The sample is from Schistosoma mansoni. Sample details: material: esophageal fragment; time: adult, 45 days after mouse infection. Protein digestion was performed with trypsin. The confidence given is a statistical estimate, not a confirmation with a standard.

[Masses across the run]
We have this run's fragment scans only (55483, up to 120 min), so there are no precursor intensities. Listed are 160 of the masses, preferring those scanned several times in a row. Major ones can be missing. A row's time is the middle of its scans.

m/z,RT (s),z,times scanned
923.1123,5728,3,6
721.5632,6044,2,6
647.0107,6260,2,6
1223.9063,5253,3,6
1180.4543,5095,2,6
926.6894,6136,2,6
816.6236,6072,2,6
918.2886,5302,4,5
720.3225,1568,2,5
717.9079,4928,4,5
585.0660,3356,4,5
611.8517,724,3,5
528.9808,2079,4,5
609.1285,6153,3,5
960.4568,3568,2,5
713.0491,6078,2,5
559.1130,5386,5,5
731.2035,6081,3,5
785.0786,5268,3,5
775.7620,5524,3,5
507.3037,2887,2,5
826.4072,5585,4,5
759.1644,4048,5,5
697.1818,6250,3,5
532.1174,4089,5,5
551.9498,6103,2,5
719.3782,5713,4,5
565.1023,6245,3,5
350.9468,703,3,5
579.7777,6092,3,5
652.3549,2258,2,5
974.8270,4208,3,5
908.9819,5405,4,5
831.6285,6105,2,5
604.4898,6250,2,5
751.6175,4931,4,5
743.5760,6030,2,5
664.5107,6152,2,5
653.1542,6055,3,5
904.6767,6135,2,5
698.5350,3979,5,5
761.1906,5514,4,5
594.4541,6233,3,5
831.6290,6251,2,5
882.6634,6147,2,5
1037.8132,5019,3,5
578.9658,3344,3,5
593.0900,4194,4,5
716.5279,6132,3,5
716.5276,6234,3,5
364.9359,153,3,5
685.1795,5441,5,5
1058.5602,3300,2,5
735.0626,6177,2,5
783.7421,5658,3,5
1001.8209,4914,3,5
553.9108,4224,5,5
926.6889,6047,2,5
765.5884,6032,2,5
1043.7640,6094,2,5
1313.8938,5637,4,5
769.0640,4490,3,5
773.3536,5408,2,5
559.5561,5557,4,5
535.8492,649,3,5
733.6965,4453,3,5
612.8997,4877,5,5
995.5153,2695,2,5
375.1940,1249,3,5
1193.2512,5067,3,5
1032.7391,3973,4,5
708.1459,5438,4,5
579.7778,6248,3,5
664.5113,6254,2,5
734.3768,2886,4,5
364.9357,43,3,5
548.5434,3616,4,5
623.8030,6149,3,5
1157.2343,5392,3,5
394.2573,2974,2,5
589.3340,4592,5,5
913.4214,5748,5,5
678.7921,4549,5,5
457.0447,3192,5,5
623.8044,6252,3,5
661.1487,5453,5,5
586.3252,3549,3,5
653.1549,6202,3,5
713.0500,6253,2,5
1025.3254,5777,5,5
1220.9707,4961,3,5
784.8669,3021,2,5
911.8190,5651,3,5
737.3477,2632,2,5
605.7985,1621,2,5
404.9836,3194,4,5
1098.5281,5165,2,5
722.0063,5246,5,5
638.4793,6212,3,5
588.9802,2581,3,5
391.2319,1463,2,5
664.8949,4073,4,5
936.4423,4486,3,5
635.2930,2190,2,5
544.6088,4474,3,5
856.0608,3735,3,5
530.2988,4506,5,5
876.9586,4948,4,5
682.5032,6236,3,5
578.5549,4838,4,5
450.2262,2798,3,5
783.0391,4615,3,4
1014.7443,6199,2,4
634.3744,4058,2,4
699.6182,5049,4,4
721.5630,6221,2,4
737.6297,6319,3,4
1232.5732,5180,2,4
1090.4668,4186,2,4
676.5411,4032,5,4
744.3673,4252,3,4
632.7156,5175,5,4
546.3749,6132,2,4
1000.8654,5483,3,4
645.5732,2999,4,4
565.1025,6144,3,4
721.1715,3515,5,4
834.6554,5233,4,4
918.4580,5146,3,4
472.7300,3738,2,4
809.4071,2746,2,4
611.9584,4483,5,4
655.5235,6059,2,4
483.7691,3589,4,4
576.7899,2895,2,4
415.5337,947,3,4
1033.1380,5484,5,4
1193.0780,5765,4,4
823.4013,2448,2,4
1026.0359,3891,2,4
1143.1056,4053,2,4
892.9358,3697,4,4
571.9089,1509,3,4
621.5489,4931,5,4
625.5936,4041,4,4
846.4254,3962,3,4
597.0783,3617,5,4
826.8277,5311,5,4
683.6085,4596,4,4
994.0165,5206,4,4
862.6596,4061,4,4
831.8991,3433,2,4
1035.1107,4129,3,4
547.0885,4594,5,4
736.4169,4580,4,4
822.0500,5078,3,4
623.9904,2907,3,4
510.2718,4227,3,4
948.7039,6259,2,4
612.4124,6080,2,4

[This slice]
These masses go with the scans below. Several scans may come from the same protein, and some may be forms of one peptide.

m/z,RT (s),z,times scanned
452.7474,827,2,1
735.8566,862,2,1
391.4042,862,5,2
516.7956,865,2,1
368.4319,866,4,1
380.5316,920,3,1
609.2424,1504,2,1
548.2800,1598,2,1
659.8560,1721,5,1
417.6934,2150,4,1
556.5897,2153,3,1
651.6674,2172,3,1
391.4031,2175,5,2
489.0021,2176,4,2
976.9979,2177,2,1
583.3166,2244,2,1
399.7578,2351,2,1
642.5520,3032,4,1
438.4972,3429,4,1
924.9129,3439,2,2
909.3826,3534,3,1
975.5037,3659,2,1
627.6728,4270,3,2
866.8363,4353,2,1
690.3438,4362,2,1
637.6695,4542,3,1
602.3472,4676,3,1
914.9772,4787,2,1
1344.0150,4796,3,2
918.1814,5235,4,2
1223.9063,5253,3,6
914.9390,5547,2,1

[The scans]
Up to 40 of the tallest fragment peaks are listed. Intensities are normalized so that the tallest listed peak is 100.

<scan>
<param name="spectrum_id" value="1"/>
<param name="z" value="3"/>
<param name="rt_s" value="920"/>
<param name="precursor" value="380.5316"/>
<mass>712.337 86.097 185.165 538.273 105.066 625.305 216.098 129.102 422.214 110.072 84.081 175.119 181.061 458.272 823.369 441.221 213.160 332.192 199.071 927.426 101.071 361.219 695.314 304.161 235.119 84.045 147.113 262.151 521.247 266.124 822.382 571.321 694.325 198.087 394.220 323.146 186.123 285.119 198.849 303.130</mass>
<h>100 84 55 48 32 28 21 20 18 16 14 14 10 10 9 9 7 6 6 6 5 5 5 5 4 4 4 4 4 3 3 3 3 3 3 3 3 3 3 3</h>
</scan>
Labelled peaks: 84.05 = E-H2O immonium, 86.10 = L/I immonium, 101.07 = Q immonium, 110.07 = H immonium, 175.12 = y1, 185.17 = a2, 198.09 = int SQ-H2O, 213.16 = b2, 216.10 = int SQ, 235.12 = int PH, 285.12 = int SQS-H2O, 303.13 = int SQS, 304.16 = y2, 441.22 = y3, 521.25 = y4-NH3, 538.27 = y4, 625.31 = y5, 694.33 = y6-H2O, 695.31 = y6-NH3, 712.34 = y6, 822.38 = y7-H2O, 823.37 = y7-NH3, 927.43 = y8
Possible sequences:
  LVSQSSPHER (prob. 0.99)
From: SPARC_Ca_bdg domain-containing protein (A0A3Q0KSU7)

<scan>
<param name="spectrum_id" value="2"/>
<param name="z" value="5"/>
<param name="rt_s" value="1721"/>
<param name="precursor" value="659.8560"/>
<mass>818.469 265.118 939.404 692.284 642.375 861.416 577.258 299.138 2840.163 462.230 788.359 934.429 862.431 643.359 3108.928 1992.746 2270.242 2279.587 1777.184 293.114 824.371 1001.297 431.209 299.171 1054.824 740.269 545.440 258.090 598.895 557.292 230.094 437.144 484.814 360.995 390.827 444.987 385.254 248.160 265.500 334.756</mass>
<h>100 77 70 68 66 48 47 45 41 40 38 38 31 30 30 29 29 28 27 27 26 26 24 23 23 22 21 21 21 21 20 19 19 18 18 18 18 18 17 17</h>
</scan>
Labelled peaks: 462.23 = y4, 577.26 = y5, 692.28 = y6, 934.43 = y8
Possible sequences:
  C(+57.02)DKEDSC(+57.02)YYEPC(+57.02)ADHATC(+57.02)VNKDDETGR (prob. 0.60)
  none of these (prob. 0.40)
From: Delta-like protein (A0A3Q0KLB5), if the peptide is right

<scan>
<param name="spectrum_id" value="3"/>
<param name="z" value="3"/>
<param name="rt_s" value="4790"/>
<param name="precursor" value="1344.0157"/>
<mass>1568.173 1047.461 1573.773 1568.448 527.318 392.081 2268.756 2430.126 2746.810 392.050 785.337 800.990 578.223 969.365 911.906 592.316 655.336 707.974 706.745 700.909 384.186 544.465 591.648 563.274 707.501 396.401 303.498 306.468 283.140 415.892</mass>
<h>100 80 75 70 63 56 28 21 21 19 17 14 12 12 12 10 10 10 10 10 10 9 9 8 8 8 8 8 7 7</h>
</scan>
Labelled peaks: no assignments
Possible sequences: unidentified

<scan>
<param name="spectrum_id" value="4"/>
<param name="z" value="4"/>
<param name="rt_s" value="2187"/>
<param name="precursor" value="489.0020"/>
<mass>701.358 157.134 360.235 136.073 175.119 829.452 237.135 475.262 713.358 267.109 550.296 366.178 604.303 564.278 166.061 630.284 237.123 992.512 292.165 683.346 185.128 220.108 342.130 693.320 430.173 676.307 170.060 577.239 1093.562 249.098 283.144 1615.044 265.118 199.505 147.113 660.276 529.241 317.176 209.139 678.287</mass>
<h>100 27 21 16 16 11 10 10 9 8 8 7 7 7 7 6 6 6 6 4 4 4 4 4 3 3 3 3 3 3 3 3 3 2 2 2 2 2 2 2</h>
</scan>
Labelled peaks: 136.07 = Y immonium, 157.13 = a2, 175.12 = y1, 185.13 = b2, 209.14 = int VH-CO, 237.12 = int TY-CO, 237.14 = int VH, 249.10 = int HE-H2O, 265.12 = int TY, 267.11 = int HE, 292.17 = int YK, 342.13 = int PED, 360.24 = y3, 366.18 = int VHE, 430.17 = int HEY, 475.26 = y4, 529.24 = int VHEY, 550.30 = b5, 577.24 = int HEYF, 604.30 = y5, 683.35 = y6-H2O, 701.36 = y6, 713.36 = b6, 829.45 = y7, 992.51 = y8, 1093.56 = y9
Possible sequences:
  ALVHEYFTYKPEDGKR (prob. 0.99)
From: Elongation factor 1-gamma, putative (G4LXB1)

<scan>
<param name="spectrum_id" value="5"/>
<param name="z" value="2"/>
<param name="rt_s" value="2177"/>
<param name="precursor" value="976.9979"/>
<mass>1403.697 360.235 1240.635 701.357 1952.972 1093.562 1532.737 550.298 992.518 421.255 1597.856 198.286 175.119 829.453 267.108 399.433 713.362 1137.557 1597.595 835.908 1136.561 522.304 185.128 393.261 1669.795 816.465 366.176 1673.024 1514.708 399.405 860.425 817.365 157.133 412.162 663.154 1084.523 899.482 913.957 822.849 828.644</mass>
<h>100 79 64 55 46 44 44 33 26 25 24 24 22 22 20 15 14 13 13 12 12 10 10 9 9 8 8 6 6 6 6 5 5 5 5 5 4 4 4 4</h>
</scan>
Same neutral mass as scan 4, at another charge and at about the same time. The peaks in common include that scan's b5, b6, y1, y3, y6, y7, y8 and y9.
Labelled peaks: 157.13 = a2, 175.12 = y1, 185.13 = b2, 267.11 = int HE, 360.24 = y3, 366.18 = int VHE, 393.26 = a4, 421.26 = b4, 522.30 = a5, 550.30 = b5, 701.36 = y6, 713.36 = b6, 829.45 = y7, 860.43 = b7, 992.52 = y8, 1093.56 = y9, 1240.64 = y10, 1403.70 = y11, 1532.74 = y12, 1669.80 = y13
Possible sequences:
  ALVHEYFTYKPEDGKR (prob. 0.99)
From: Elongation factor 1-gamma, putative (G4LXB1)

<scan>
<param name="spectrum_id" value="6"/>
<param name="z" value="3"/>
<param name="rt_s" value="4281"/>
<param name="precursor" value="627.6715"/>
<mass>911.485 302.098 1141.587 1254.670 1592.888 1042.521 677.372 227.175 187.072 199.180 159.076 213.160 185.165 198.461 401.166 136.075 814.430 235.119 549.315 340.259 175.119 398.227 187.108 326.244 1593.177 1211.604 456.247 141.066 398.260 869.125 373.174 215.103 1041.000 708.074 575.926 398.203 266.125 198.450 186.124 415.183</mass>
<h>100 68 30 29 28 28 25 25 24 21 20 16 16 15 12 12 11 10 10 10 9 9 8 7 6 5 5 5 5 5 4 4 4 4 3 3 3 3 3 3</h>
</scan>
Labelled peaks: 159.08 = a2, 175.12 = y1, 185.17 = int VL-CO, 187.07 = b2, 187.11 = int DV-CO, 199.18 = int LI-CO, 213.16 = int VL, 215.10 = int DV, 227.18 = int LI, 235.12 = int PH, 266.13 = int HQ, 302.10 = b3, 326.24 = int VLI, 340.26 = int LII, 373.17 = a4, 401.17 = b4, 456.25 = y7++, 549.32 = y4, 677.37 = y5, 814.43 = y6, 911.49 = y7, 1042.52 = y8, 1141.59 = y9, 1254.67 = y10
Possible sequences:
  DADVLIIVMPHQFLNR (prob. 0.99)
From: Glycerol-3-phosphate dehydrogenase [NAD(+)] (C4Q5J8)

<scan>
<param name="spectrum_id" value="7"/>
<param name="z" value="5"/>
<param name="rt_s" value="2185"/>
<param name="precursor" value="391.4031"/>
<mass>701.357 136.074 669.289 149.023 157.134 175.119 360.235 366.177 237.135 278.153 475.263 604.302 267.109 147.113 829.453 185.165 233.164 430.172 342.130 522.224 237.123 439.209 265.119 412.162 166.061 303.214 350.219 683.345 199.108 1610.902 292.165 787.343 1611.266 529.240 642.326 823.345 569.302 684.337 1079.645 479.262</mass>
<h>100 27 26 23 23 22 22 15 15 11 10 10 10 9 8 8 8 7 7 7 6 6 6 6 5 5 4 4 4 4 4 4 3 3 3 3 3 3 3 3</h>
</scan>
Same neutral mass as scan 4, at another charge and at about the same time. Shared peaks include scan 4's y1, y3, y4, y5, y6 and y7.
Labelled peaks: 136.07 = Y immonium, 157.13 = a2, 175.12 = y1, 237.12 = int TY-CO, 237.14 = int VH, 265.12 = int TY, 267.11 = int HE, 292.17 = int YK, 303.21 = y2, 342.13 = int PED, 350.22 = int LVH, 360.24 = y3, 366.18 = int VHE, 412.16 = int HEY-H2O, 430.17 = int HEY, 475.26 = y4, 479.26 = int LVHE, 529.24 = int VHEY, 604.30 = y5, 683.35 = y6-H2O, 684.34 = y6-NH3, 701.36 = y6, 829.45 = y7
Possible sequences:
  ALVHEYFTYKPEDGKR (prob. 0.90)
From: Elongation factor 1-gamma, putative (G4LXB1)

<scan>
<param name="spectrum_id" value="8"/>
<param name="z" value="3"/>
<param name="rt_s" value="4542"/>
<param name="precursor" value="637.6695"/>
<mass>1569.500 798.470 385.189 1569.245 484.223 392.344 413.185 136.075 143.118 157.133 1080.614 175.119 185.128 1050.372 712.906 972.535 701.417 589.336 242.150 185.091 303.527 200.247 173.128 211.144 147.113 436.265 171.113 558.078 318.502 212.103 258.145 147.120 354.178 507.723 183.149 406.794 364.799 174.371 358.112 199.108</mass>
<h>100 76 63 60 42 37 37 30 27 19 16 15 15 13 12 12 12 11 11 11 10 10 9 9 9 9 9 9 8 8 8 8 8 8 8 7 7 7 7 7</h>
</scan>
Labelled peaks: 147.11 = y1, 242.15 = int GIA, 258.15 = y2-H2O, 385.19 = a4, 413.19 = b4, 484.22 = b5, 701.42 = y6, 798.47 = y7
Possible sequences:
  (-17.03)-QMGIALATTNEPLAQLEK (prob. 0.90)
From: Glycerol-3-phosphate dehydrogenase [NAD(+)] (C4Q5J8)

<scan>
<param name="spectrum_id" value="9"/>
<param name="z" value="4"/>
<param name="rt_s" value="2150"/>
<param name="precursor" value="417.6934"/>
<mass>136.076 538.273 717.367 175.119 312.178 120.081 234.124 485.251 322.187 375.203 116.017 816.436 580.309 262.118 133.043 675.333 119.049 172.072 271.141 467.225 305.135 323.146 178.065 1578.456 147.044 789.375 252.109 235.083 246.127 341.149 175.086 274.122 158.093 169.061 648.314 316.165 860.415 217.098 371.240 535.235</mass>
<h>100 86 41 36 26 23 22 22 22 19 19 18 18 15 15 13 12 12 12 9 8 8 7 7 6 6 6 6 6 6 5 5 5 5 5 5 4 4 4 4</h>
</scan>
Labelled peaks: 120.08 = F immonium, 133.04 = C(cam) immonium, 158.09 = y1-NH3, 175.12 = y1, 234.12 = a2, 262.12 = b2, 312.18 = y2, 323.15 = int ANH, 375.20 = b3, 535.24 = b4, 538.27 = y4, 675.33 = y5, 789.38 = y6, 860.42 = y7
Possible sequences:
  NFIC(+57.02)C(+57.02)LANHPEHR (prob. 0.99)
From: Glycerol-3-phosphate dehydrogenase [NAD(+)] (C4Q5J8)

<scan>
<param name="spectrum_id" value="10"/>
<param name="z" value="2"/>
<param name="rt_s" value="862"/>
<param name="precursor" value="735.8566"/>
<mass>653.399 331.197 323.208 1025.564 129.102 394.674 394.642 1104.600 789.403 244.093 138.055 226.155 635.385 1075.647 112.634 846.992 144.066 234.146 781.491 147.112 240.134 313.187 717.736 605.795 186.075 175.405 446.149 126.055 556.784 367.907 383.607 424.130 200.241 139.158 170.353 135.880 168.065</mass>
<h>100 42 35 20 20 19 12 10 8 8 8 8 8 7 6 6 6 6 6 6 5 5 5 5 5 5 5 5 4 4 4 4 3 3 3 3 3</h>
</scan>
Labelled peaks: 129.10 = y1-H2O, 147.11 = y1, 226.16 = int KP, 234.15 = y2, 244.09 = int NE, 313.19 = y3-H2O, 323.21 = int KPP, 331.20 = y3, 446.15 = b4, 635.39 = y6-H2O, 653.40 = y6, 781.49 = y7, 1025.56 = y9
Possible sequences:
  DSNEDEKPPKPSK (prob. 0.99)
From: Elongation factor 1-gamma, putative (G4LXB1)

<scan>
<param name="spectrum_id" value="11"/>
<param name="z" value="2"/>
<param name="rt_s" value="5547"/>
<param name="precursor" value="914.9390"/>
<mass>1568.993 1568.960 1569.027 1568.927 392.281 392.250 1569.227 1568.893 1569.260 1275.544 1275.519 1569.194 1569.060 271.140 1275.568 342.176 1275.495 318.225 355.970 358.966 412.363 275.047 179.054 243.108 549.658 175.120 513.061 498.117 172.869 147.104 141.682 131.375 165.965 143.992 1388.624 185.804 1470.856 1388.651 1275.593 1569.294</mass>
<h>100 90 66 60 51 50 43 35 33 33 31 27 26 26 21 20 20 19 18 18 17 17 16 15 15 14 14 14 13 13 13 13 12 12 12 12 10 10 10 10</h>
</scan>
Labelled peaks: 175.12 = y1, 271.14 = b3, 342.18 = b4, 1275.54 = y9, 1388.62 = y10
Possible sequences:
  VNGAVISYWFC(+57.02)ELDR (prob. 0.90)
From: SPARC_Ca_bdg domain-containing protein (A0A3Q0KSU7)

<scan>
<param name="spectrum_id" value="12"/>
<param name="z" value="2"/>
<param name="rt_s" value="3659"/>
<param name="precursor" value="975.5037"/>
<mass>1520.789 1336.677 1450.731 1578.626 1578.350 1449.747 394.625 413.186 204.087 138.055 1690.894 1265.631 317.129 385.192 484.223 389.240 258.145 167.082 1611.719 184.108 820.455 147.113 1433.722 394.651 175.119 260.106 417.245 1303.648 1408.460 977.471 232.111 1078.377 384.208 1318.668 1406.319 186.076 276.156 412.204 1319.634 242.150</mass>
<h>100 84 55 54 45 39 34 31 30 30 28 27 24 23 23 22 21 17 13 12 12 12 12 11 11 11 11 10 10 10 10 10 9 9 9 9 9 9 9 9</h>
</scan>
Labelled peaks: 147.11 = y1, 232.11 = a2, 242.15 = int QL, 258.15 = y2-H2O, 260.11 = b2, 276.16 = y2, 317.13 = b3, 389.24 = y3, 412.20 = b4-H2O, 413.19 = b4-NH3, 484.22 = b5-NH3, 1265.63 = y11, 1318.67 = y12-H2O, 1319.63 = y12-NH3, 1336.68 = y12, 1433.72 = b14, 1449.75 = y13, 1520.79 = y14, 1690.89 = y16
Possible sequences:
  QMGIALATTNEPLAQLEK and a sodium ion in place of a proton (+21.982 Da), position not fixed by the fragments (prob. 0.90)
From: Glycerol-3-phosphate dehydrogenase [NAD(+)] (C4Q5J8)

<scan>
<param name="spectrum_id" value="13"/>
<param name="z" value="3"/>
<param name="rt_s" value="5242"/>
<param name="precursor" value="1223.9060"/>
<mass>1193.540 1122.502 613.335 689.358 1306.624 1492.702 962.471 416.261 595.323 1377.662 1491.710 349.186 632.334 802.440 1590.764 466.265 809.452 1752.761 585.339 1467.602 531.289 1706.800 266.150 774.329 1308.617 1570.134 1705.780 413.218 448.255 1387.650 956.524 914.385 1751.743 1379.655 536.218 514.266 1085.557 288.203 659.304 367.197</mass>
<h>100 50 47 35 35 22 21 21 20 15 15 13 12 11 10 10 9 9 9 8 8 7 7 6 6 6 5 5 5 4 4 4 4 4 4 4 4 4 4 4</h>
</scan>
Labelled peaks: 266.15 = y4++, 288.20 = y2, 367.20 = int PPAT, 413.22 = b4, 416.26 = y3, 466.27 = int PPATV, 514.27 = b5, 531.29 = y4, 536.22 = int C(+57.02)LFD, 585.34 = a6, 595.32 = b6-H2O, 613.34 = b6, 632.33 = y5, 659.30 = int PVFEAD, 689.36 = y6, 802.44 = y7, 809.45 = b8, 956.52 = b9, 962.47 = y8, 1085.56 = b10, 1122.50 = y9, 1193.54 = y10, 1306.62 = y11, 1377.66 = y12, 1491.71 = y13, 1492.70 = y13 isotope, 1590.76 = y14
Possible sequences:
  FPPATVPVFEADDGTC(+57.02)LFDVNAIAC(+57.02)C(+57.02)LGTDQLR (prob. 0.99)
From: Elongation factor 1-gamma, putative (G4LXB1)

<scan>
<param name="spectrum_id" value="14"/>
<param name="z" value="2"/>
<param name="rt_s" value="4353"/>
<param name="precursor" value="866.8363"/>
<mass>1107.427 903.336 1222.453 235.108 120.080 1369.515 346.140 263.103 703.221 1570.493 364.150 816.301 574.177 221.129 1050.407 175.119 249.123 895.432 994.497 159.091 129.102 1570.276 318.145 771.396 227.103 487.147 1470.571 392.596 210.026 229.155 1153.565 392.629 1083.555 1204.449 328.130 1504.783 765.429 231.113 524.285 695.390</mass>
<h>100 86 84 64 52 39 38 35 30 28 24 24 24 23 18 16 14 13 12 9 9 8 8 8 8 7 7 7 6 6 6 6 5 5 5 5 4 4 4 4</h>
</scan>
Labelled peaks: no assignments
Possible sequences: not identified

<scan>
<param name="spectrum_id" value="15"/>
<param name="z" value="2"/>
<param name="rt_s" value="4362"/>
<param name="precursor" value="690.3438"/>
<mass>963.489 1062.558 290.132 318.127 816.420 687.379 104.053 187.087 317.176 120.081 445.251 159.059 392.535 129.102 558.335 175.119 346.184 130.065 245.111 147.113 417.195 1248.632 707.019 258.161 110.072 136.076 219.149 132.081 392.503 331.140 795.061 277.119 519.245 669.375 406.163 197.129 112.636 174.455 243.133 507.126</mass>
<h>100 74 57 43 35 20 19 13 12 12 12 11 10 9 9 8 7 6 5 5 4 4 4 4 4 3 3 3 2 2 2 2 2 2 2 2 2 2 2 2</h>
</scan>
Labelled peaks: 104.05 = M immonium, 120.08 = F immonium, 175.12 = y1, 243.13 = int EL, 277.12 = int FE, 290.13 = a2, 318.13 = b2, 346.18 = y3, 406.16 = int FEE, 417.20 = b3, 445.25 = y4, 519.25 = int FEEL, 558.34 = y5, 687.38 = y6, 816.42 = y7, 963.49 = y8, 1062.56 = y9, 1248.63 = y10
Possible sequences:
  MWVFEELVNGR (prob. 0.99)
From: Glycerol-3-phosphate dehydrogenase [NAD(+)] (C4Q5J8)

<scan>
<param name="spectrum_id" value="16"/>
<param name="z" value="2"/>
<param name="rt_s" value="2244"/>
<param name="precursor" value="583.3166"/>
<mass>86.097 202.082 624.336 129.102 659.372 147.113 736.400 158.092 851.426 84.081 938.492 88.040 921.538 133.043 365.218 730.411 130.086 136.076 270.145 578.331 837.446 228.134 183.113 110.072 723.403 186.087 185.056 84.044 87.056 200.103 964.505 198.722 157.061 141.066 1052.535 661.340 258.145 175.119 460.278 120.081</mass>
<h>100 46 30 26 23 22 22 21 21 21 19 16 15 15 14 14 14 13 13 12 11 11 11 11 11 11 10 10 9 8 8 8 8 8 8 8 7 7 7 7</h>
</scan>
Labelled peaks: 84.08 = K-NH3 immonium, 86.10 = L/I immonium, 87.06 = N immonium, 129.10 = y1-H2O, 130.09 = y1-NH3, 136.08 = Y immonium, 147.11 = y1, 228.13 = b2, 624.34 = y5, 723.40 = y6, 837.45 = y7, 938.49 = y8, 1052.54 = y9
Possible sequences:
  INTNVYNSLK (prob. 0.99)
From: Protein MEMO1 (G4V8U3)

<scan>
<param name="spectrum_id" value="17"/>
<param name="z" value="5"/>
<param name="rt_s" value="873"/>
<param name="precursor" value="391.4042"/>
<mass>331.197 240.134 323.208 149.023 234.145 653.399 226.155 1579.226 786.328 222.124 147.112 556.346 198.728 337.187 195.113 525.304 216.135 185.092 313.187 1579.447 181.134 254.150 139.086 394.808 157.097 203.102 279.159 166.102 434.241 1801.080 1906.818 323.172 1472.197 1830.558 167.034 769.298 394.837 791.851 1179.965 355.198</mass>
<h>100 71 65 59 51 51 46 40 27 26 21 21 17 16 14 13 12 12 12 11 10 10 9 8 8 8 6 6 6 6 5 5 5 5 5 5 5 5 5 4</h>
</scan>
Against scan 10, the neutral mass is about 482.29 Da heavier. The peaks in common include that scan's y1, y2, y3 and y6.
Labelled peaks: 147.11 = y1, 157.10 = y3-H2O++, 166.10 = y3++, 185.09 = int PS, 195.11 = int PP, 216.14 = y2-H2O, 226.16 = int KP, 234.15 = y2, 240.13 = b2-H2O, 313.19 = y3-H2O, 323.21 = int KPP, 331.20 = y3, 337.19 = b3-H2O, 355.20 = b3, 556.35 = y5, 653.40 = y6
Possible sequences:
  EKPKDSNEDEKPPKPSK (prob. 0.90)
From: Elongation factor 1-gamma, putative (G4LXB1)

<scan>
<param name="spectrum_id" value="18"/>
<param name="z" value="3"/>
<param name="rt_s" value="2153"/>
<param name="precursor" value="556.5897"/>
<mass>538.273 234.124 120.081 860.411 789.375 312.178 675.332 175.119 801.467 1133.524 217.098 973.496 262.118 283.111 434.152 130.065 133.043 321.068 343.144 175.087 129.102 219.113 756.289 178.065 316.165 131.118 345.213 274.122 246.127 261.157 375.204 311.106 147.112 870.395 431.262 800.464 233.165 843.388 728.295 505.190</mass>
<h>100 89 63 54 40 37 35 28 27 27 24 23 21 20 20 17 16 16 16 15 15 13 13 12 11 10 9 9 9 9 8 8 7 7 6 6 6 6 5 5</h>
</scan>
Same neutral mass as scan 9, in a different charge state and at about the same time. Shared peaks include scan 9's b2, b3, y1, y2, y4, y5, y6 and y7.
Labelled peaks: 120.08 = F immonium, 133.04 = C(cam) immonium, 175.12 = y1, 234.12 = a2, 246.13 = int IC(+57.02)-CO, 262.12 = b2, 274.12 = int IC(+57.02), 312.18 = y2, 321.07 = int C(+57.02)C(+57.02), 375.20 = b3, 434.15 = int IC(+57.02)C(+57.02), 505.19 = int C(+57.02)C(+57.02)LA, 538.27 = y4, 675.33 = y5, 789.38 = y6, 843.39 = y7-NH3, 860.41 = y7, 973.50 = y8, 1133.52 = y9
Possible sequences:
  NFIC(+57.02)C(+57.02)LANHPEHR (prob. 0.99)
From: Glycerol-3-phosphate dehydrogenase [NAD(+)] (C4Q5J8)

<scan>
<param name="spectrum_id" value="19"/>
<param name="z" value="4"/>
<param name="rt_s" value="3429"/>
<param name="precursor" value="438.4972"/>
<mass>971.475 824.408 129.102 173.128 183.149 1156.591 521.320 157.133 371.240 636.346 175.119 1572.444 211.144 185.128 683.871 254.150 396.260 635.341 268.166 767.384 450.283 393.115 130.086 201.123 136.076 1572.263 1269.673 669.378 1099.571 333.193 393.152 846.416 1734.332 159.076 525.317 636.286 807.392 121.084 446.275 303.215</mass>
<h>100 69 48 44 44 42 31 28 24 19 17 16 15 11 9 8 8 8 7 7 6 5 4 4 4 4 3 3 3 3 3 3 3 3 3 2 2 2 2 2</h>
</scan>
Labelled peaks: 157.13 = a2, 159.08 = int AS, 173.13 = int SL-CO, 175.12 = y1, 183.15 = int LP-CO, 185.13 = b2, 201.12 = int SL, 211.14 = int LP, 254.15 = b3-H2O, 268.17 = int PLG, 303.22 = y2, 333.19 = int GKF, 396.26 = int PLGK, 446.28 = int LGKF, 450.28 = y3, 521.32 = y4, 635.34 = y11++, 636.35 = y5, 683.87 = y12++, 767.38 = y6, 824.41 = y7, 971.48 = y8, 1099.57 = y9, 1156.59 = y10, 1269.67 = y11
Possible sequences:
  LASLPLGKFGMDAFKR (prob. 0.99)
From: Elongation factor 1-gamma, putative (G4LXB1)

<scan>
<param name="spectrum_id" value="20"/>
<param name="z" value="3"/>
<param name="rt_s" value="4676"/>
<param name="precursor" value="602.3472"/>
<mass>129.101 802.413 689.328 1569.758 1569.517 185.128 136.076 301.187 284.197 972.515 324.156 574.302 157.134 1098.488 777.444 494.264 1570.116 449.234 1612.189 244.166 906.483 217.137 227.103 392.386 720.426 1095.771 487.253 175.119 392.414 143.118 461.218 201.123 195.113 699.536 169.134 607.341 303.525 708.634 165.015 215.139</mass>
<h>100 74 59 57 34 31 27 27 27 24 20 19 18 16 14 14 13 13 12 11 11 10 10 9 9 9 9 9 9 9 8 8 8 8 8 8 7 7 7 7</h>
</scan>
Labelled peaks: 129.10 = y1-H2O, 157.13 = a2, 185.13 = b2, 244.17 = y2, 284.20 = b3, 301.19 = y3, 324.16 = int PPE, 461.22 = y4, 494.26 = int PPELG, 574.30 = y5, 607.34 = int PPELGI, 689.33 = y6, 720.43 = b7, 802.41 = y7, 972.52 = y9
Possible sequences:
  LAVLPPELGILDLC(+57.02)GPK (prob. 0.99)
From: Ras suppressor protein 1 (A0A5K4FEG8)

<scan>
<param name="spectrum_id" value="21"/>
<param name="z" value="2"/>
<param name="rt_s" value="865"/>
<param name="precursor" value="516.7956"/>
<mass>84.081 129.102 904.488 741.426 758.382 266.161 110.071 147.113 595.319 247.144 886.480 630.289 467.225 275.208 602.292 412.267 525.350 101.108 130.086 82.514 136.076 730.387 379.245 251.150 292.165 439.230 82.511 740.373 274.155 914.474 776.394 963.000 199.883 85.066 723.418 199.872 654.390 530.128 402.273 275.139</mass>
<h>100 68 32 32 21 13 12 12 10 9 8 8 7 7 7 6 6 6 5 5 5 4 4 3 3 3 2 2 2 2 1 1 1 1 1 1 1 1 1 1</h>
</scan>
Labelled peaks: 84.08 = K-NH3 immonium, 101.11 = a1, 110.07 = H immonium, 129.10 = y1-H2O, 130.09 = y1-NH3, 136.08 = Y immonium, 147.11 = y1, 274.16 = b2-H2O, 275.14 = b2-NH3, 275.21 = y2, 292.17 = b2, 379.25 = int LHK, 412.27 = y3, 467.23 = int SELH, 525.35 = y4, 654.39 = y5, 723.42 = y6-H2O, 730.39 = a6, 740.37 = b6-H2O, 741.43 = y6, 758.38 = b6, 886.48 = b7, 904.49 = y7
Possible sequences:
  KYSELHKK (prob. 0.99)
From: Elongation factor 1-gamma, putative (G4LXB1)

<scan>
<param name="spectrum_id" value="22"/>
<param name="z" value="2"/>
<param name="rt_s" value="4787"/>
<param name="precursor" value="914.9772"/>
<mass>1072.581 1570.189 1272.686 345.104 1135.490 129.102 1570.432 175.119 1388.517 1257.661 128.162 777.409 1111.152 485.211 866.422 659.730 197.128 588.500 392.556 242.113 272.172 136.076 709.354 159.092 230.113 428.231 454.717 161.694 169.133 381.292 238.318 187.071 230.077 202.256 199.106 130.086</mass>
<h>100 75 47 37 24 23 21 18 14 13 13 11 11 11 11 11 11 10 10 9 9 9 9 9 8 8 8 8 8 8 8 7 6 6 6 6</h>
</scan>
Labelled peaks: 175.12 = y1, 230.08 = b2, 345.10 = b3, 1072.58 = y9, 1272.69 = y11
Possible sequences:
  DNDLVSLPAEIC(+57.02)LLTR (prob. 0.90)
From: Ras suppressor protein 1 (A0A5K4FEG8)

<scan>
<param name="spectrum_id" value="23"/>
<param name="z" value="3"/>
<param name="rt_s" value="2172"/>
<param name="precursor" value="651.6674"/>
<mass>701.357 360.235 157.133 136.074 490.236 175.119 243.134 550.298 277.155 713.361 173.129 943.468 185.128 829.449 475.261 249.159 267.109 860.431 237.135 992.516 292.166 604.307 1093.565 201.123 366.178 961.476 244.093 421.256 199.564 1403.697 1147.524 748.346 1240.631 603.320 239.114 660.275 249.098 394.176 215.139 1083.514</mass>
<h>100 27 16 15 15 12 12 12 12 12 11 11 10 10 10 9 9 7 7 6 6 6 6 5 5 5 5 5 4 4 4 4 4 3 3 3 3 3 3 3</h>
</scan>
The same neutral mass as scan 5, at another charge and at about the same time. Shared peaks include scan 5's y1, y3, y6, y7, y8, y9, y10 and y11.
Labelled peaks: 136.07 = Y immonium, 157.13 = a2, 175.12 = y1, 185.13 = b2, 237.14 = int VH, 239.11 = int HE-CO, 249.10 = int HE-H2O, 267.11 = int HE, 292.17 = int YK, 360.24 = y3, 366.18 = int VHE, 421.26 = b4, 475.26 = y4, 550.30 = b5, 604.31 = y5, 701.36 = y6, 713.36 = b6, 829.45 = y7, 860.43 = b7, 943.47 = b8-H2O, 961.48 = b8, 992.52 = y8, 1093.57 = y9, 1240.63 = y10, 1403.70 = y11
Possible sequences:
  ALVHEYFTYKPEDGKR (prob. 0.99)
From: Elongation factor 1-gamma, putative (G4LXB1)

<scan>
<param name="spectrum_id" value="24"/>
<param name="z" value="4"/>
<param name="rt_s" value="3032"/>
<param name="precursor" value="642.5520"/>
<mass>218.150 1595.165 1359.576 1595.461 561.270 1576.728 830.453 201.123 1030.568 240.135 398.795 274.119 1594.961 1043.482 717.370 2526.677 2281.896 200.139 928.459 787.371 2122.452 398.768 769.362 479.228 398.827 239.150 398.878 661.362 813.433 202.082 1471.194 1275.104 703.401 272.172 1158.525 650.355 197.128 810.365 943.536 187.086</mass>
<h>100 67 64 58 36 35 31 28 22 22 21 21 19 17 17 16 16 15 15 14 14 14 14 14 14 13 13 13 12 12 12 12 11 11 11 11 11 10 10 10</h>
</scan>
Labelled peaks: 200.14 = y2-H2O, 201.12 = y2-NH3, 202.08 = int SN, 218.15 = y2, 239.15 = b2-H2O, 240.14 = b2-NH3, 274.12 = int WS, 561.27 = y5, 717.37 = y6, 787.37 = b7-H2O, 813.43 = y7-NH3, 830.45 = y7, 943.54 = y8, 1030.57 = y9, 1043.48 = b18-H2O++, 1576.73 = y14
Possible sequences:
  QKWSSTSWSNDDDSLLRPMDAK (prob. 0.90)
From: SPARC_Ca_bdg domain-containing protein (A0A3Q0KSU7)

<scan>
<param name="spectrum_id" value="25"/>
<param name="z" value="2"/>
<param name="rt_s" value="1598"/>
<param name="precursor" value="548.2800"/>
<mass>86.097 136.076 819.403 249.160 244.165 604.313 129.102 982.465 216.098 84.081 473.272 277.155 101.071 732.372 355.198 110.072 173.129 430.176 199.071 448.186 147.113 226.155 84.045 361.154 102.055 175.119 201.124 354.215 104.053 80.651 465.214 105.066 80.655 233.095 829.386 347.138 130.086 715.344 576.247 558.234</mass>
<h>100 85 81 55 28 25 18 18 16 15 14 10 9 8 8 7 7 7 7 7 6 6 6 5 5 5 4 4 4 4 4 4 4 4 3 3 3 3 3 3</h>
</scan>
Labelled peaks: 84.05 = Q-NH3 immonium, 84.08 = K-NH3 immonium, 86.10 = L/I immonium, 101.07 = Q immonium, 104.05 = M immonium, 129.10 = y1-H2O, 130.09 = y1-NH3, 136.08 = Y immonium, 147.11 = y1, 216.10 = int SQ, 226.16 = y2-H2O, 233.10 = int MT, 244.17 = y2, 249.16 = a2, 277.16 = b2, 347.14 = int SQM, 354.22 = y3-H2O, 355.20 = y3-NH3, 361.15 = int QMT, 448.19 = int SQMT, 473.27 = y4, 604.31 = y5, 715.34 = y6-NH3, 732.37 = y6, 819.40 = y7, 982.47 = y8
Possible sequences:
  IYSQMTQPK (prob. 0.99)
From: Putative nadh-plastoquinone oxidoreductase (G4V5Q1)

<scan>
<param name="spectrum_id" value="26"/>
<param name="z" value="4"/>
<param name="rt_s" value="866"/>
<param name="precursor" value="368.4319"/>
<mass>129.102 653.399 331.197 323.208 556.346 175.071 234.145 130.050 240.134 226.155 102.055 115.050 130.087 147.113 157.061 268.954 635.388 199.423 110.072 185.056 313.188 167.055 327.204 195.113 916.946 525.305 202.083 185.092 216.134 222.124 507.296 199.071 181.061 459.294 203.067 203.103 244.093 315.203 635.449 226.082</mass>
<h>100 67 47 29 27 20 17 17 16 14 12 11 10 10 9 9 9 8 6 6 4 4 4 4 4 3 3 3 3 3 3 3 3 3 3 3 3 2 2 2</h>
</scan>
Same neutral mass as scan 10, at another charge and at about the same time. Shared peaks include scan 10's y1, y2, y3 and y6.
Labelled peaks: 102.06 = E immonium, 129.10 = y1-H2O, 130.09 = y1-NH3, 147.11 = y1, 175.07 = a2, 185.06 = b2-H2O, 185.09 = int PS, 195.11 = int PP, 202.08 = int SN, 203.07 = b2, 216.13 = y2-H2O, 226.08 = int NE-H2O, 226.16 = int KP, 234.15 = y2, 244.09 = int NE, 313.19 = y3-H2O, 323.21 = int KPP, 327.20 = y6++, 331.20 = y3, 459.29 = y4, 507.30 = int PPKPS, 556.35 = y5, 635.39 = y6-H2O, 653.40 = y6
Possible sequences:
  DSNEDEKPPKPSK (prob. 0.99)
From: Elongation factor 1-gamma, putative (G4LXB1)

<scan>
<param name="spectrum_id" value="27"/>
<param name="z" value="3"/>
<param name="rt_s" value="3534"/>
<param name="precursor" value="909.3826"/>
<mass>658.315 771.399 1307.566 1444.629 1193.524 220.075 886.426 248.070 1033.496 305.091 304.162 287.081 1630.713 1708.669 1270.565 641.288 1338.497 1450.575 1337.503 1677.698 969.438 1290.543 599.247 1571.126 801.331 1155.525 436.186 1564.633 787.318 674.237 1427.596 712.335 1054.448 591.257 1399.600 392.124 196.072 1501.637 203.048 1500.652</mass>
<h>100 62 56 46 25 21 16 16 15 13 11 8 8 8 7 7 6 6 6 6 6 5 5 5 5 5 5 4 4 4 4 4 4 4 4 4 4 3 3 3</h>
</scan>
Labelled peaks: 220.08 = a2, 248.07 = b2, 287.08 = b3-H2O, 304.16 = y2, 305.09 = b3, 392.12 = b4, 641.29 = y5-NH3, 658.32 = y5, 771.40 = y6, 886.43 = y7, 1033.50 = y8, 1054.45 = y16++, 1193.52 = y9, 1290.54 = y10-NH3, 1307.57 = y10, 1427.60 = y11-NH3, 1444.63 = y11, 1630.71 = y12
Possible sequences:
  C(+57.02)SGSGGISFDQWHNC(+57.02)FDIPQEER (prob. 0.99)
From: SPARC_Ca_bdg domain-containing protein (A0A3Q0KSU7)

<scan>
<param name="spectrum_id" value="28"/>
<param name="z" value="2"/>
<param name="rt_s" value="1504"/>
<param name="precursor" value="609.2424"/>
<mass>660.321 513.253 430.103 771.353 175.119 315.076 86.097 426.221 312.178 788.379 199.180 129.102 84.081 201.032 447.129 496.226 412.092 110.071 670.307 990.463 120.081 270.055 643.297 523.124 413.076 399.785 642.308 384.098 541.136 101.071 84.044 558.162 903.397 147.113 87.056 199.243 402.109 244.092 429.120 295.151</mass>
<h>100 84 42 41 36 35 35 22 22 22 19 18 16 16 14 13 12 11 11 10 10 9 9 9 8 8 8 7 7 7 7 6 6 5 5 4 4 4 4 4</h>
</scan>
Labelled peaks: 84.04 = Q-NH3 immonium, 87.06 = N immonium, 101.07 = Q immonium, 110.07 = H immonium, 120.08 = F immonium, 175.12 = y1, 201.03 = b2, 244.09 = int DQ, 295.15 = y2-NH3, 312.18 = y2, 315.08 = b3, 402.11 = a4, 412.09 = b4-H2O, 413.08 = b4-NH3, 426.22 = y3, 430.10 = b4, 496.23 = y4-NH3, 513.25 = y4, 541.14 = b5-NH3, 558.16 = b5, 642.31 = y5-H2O, 643.30 = y5-NH3, 660.32 = y5, 771.35 = y6-NH3, 788.38 = y6
Possible sequences:
  C(+39.99)GNDQFSNHR (prob. 0.75)
  none of these (prob. 0.25)
From: SPARC_Ca_bdg domain-containing protein (A0A3Q0KSU7), if the peptide is right

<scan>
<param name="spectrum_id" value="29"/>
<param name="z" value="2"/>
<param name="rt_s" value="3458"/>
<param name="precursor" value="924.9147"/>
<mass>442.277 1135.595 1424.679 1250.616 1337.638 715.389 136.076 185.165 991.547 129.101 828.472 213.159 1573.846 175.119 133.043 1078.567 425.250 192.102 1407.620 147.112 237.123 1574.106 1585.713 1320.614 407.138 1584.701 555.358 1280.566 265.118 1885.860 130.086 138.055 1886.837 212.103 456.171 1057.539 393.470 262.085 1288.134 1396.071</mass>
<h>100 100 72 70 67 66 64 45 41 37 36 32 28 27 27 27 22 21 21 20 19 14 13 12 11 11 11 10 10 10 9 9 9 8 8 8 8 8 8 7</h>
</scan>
Labelled peaks: 133.04 = C(cam) immonium, 136.08 = Y immonium, 175.12 = y1, 237.12 = a2, 262.09 = int TC(+57.02), 265.12 = b2, 407.14 = b3-H2O, 425.25 = y4-NH3, 442.28 = y4, 555.36 = y5, 715.39 = y6, 828.47 = y7, 991.55 = y8, 1078.57 = y9, 1135.60 = y10, 1250.62 = y11, 1320.61 = y12-NH3, 1337.64 = y12, 1424.68 = y13, 1584.70 = y14, 1585.71 = y14 isotope
Possible sequences:
  YTC(+57.02)SSDGSYIC(+57.02)LPGLR (prob. 0.99)
From: Delta-like protein (A0A3Q0KLB5)

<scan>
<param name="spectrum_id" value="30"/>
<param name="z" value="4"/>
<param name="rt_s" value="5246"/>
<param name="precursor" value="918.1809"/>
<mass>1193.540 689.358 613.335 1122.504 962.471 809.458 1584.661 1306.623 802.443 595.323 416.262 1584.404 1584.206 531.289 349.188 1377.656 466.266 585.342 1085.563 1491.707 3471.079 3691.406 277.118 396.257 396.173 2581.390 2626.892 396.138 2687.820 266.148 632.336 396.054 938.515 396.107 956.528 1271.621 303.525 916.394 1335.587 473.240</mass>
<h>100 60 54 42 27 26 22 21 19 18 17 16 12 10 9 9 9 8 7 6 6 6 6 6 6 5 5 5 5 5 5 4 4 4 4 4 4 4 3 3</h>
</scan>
Same neutral mass as scan 13, in a different charge state and at about the same time. Shared peaks include scan 13's y6, y7, y8, y9, y10, y11, y12 and y13.
Labelled peaks: 266.15 = y4++, 277.12 = int FE, 416.26 = y3, 466.27 = int PPATV, 473.24 = int PVFE, 531.29 = y4, 585.34 = a6, 595.32 = b6-H2O, 613.34 = b6, 632.34 = y5, 689.36 = y6, 802.44 = y7, 809.46 = b8, 938.52 = b9-H2O, 956.53 = b9, 962.47 = y8, 1085.56 = b10, 1122.50 = y9, 1193.54 = y10, 1271.62 = b12, 1306.62 = y11, 1377.66 = y12, 1491.71 = y13
Possible sequences:
  FPPATVPVFEADDGTC(+57.02)LFDVNAIAC(+57.02)C(+57.02)LGTDQLR (prob. 0.99)
From: Elongation factor 1-gamma, putative (G4LXB1)

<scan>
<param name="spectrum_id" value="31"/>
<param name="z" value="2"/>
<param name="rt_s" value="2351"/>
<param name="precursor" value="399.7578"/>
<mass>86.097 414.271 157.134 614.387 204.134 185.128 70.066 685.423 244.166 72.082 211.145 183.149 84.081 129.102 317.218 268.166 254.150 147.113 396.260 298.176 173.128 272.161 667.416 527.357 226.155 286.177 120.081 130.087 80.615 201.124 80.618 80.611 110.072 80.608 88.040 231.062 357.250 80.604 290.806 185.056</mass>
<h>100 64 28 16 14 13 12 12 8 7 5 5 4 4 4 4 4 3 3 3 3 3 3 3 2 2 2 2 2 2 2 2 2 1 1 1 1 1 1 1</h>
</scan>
Relative to scan 19, the neutral mass is about 952.46 Da lighter. The peaks in common include that scan's b2. Shifted by that mass: scan 19's y9 to 147.11 (y1 here), y10 to 204.13 (y2 here), y11 to 317.22 (y3 here).
Labelled peaks: 70.07 = P immonium, 84.08 = K-NH3 immonium, 86.10 = L/I immonium, 129.10 = y1-H2O, 130.09 = y1-NH3, 147.11 = y1, 157.13 = a2, 173.13 = int SL-CO, 183.15 = int LP-CO, 185.13 = b2, 201.12 = int SL, 204.13 = y2, 211.15 = int LP, 244.17 = a3, 254.15 = b3-H2O, 268.17 = int PLG, 272.16 = b3, 298.18 = int SLP, 317.22 = y3, 396.26 = y4-H2O, 414.27 = y4, 527.36 = y5, 614.39 = y6, 667.42 = y7-H2O, 685.42 = y7
Possible sequences:
  LASLPLGK (prob. 0.99)
From: Elongation factor 1-gamma, putative (G4LXB1)

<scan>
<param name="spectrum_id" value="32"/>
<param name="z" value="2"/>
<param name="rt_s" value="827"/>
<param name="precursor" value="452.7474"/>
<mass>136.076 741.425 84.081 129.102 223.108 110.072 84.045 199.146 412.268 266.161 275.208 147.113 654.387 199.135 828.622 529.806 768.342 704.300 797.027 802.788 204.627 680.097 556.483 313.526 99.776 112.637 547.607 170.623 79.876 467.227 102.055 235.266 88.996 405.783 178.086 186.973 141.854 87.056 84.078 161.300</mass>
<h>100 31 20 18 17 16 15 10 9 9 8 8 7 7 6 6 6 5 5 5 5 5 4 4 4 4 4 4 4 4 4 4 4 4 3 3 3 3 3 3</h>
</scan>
Against scan 21, this peptide measures about 128.10 Da lighter. Recurring here: scan 21's y1, y2, y3, y5 and y6.
Labelled peaks: 84.05 = E-H2O immonium, 84.08 = K-NH3 immonium, 102.06 = E immonium, 110.07 = H immonium, 129.10 = y1-H2O, 136.08 = Y immonium, 147.11 = y1, 223.11 = a2, 266.16 = int HK, 275.21 = y2, 412.27 = y3, 467.23 = int SELH, 654.39 = y5, 741.43 = y6
Possible sequences:
  YSELHKK (prob. 0.99)
From: Elongation factor 1-gamma, putative (G4LXB1)

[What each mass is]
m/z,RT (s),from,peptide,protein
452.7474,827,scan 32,YSELHKK,"Elongation factor 1-gamma, putative (G4LXB1)"
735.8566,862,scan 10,DSNEDEKPPKPSK,"Elongation factor 1-gamma, putative (G4LXB1)"
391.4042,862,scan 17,EKPKDSNEDEKPPKPSK,"Elongation factor 1-gamma, putative (G4LXB1)"
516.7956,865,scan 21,KYSELHKK,"Elongation factor 1-gamma, putative (G4LXB1)"
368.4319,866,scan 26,DSNEDEKPPKPSK,"Elongation factor 1-gamma, putative (G4LXB1)"
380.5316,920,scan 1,LVSQSSPHER,SPARC_Ca_bdg domain-containing protein (A0A3Q0KSU7)
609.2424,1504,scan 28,C(+39.99)GNDQFSNHR (uncertain),"SPARC_Ca_bdg domain-containing protein (A0A3Q0KSU7), if the peptide is right"
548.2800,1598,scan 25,IYSQMTQPK,Putative nadh-plastoquinone oxidoreductase (G4V5Q1)
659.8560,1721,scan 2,C(+57.02)DKEDSC(+57.02)YYEPC(+57.02)ADHATC(+57.02)VNKDDETGR (uncertain),"Delta-like protein (A0A3Q0KLB5), if the peptide is right"
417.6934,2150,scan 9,NFIC(+57.02)C(+57.02)LANHPEHR,Glycerol-3-phosphate dehydrogenase [NAD(+)] (C4Q5J8)
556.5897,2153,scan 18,NFIC(+57.02)C(+57.02)LANHPEHR,Glycerol-3-phosphate dehydrogenase [NAD(+)] (C4Q5J8)
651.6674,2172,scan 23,ALVHEYFTYKPEDGKR,"Elongation factor 1-gamma, putative (G4LXB1)"
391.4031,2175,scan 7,ALVHEYFTYKPEDGKR,"Elongation factor 1-gamma, putative (G4LXB1)"
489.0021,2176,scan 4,ALVHEYFTYKPEDGKR,"Elongation factor 1-gamma, putative (G4LXB1)"
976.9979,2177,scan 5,ALVHEYFTYKPEDGKR,"Elongation factor 1-gamma, putative (G4LXB1)"
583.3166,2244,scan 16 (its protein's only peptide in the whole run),INTNVYNSLK,Protein MEMO1 (G4V8U3) (rests on one peptide)
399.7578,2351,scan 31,LASLPLGK,"Elongation factor 1-gamma, putative (G4LXB1)"
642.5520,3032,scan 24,QKWSSTSWSNDDDSLLRPMDAK,SPARC_Ca_bdg domain-containing protein (A0A3Q0KSU7)
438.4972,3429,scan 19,LASLPLGKFGMDAFKR,"Elongation factor 1-gamma, putative (G4LXB1)"
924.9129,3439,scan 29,YTC(+57.02)SSDGSYIC(+57.02)LPGLR,Delta-like protein (A0A3Q0KLB5)
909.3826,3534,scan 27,C(+57.02)SGSGGISFDQWHNC(+57.02)FDIPQEER,SPARC_Ca_bdg domain-containing protein (A0A3Q0KSU7)
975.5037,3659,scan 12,"QMGIALATTNEPLAQLEK, carrying a sodium ion in place of a proton (+21.982 Da) at an undetermined site",Glycerol-3-phosphate dehydrogenase [NAD(+)] (C4Q5J8)
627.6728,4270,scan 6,DADVLIIVMPHQFLNR,Glycerol-3-phosphate dehydrogenase [NAD(+)] (C4Q5J8)
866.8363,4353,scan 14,unassigned,-
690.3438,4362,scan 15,MWVFEELVNGR,Glycerol-3-phosphate dehydrogenase [NAD(+)] (C4Q5J8)
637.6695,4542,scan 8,(-17.03)-QMGIALATTNEPLAQLEK,Glycerol-3-phosphate dehydrogenase [NAD(+)] (C4Q5J8)
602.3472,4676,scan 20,LAVLPPELGILDLC(+57.02)GPK,Ras suppressor protein 1 (A0A5K4FEG8)
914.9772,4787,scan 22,DNDLVSLPAEIC(+57.02)LLTR,Ras suppressor protein 1 (A0A5K4FEG8)
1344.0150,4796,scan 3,unassigned,-
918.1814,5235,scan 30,FPPATVPVFEADDGTC(+57.02)LFDVNAIAC(+57.02)C(+57.02)LGTDQLR,"Elongation factor 1-gamma, putative (G4LXB1)"
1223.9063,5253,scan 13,FPPATVPVFEADDGTC(+57.02)LFDVNAIAC(+57.02)C(+57.02)LGTDQLR,"Elongation factor 1-gamma, putative (G4LXB1)"
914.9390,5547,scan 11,VNGAVISYWFC(+57.02)ELDR,SPARC_Ca_bdg domain-containing protein (A0A3Q0KSU7)

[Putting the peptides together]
- Scans 1, 11, 24 and 27: 4 peptides of SPARC_Ca_bdg domain-containing protein (A0A3Q0KSU7). These scans cover residues 146-167, 175-199 and 231-253 of its 260 residues. Scan 28 may belong here too.
- Scans 4, 5, 7, 10, 13, 17, 19, 21, 23, 26, 30, 31 and 32: 8 peptides of Elongation factor 1-gamma, putative (G4LXB1). These scans cover residues 50-82, 215-222, 246-262, 265-280 and 395-410 of its 417 residues.
- Scans 6, 8, 9, 12, 15 and 18: 4 peptides of Glycerol-3-phosphate dehydrogenase [NAD(+)] (C4Q5J8). These scans cover residues 38-48, 85-100, 274-291 and 339-351 of its 351 residues.
- Scans 20 and 22: 2 peptides of Ras suppressor protein 1 (A0A5K4FEG8). These scans cover residues 170-185 and 196-212 of its 275 residues.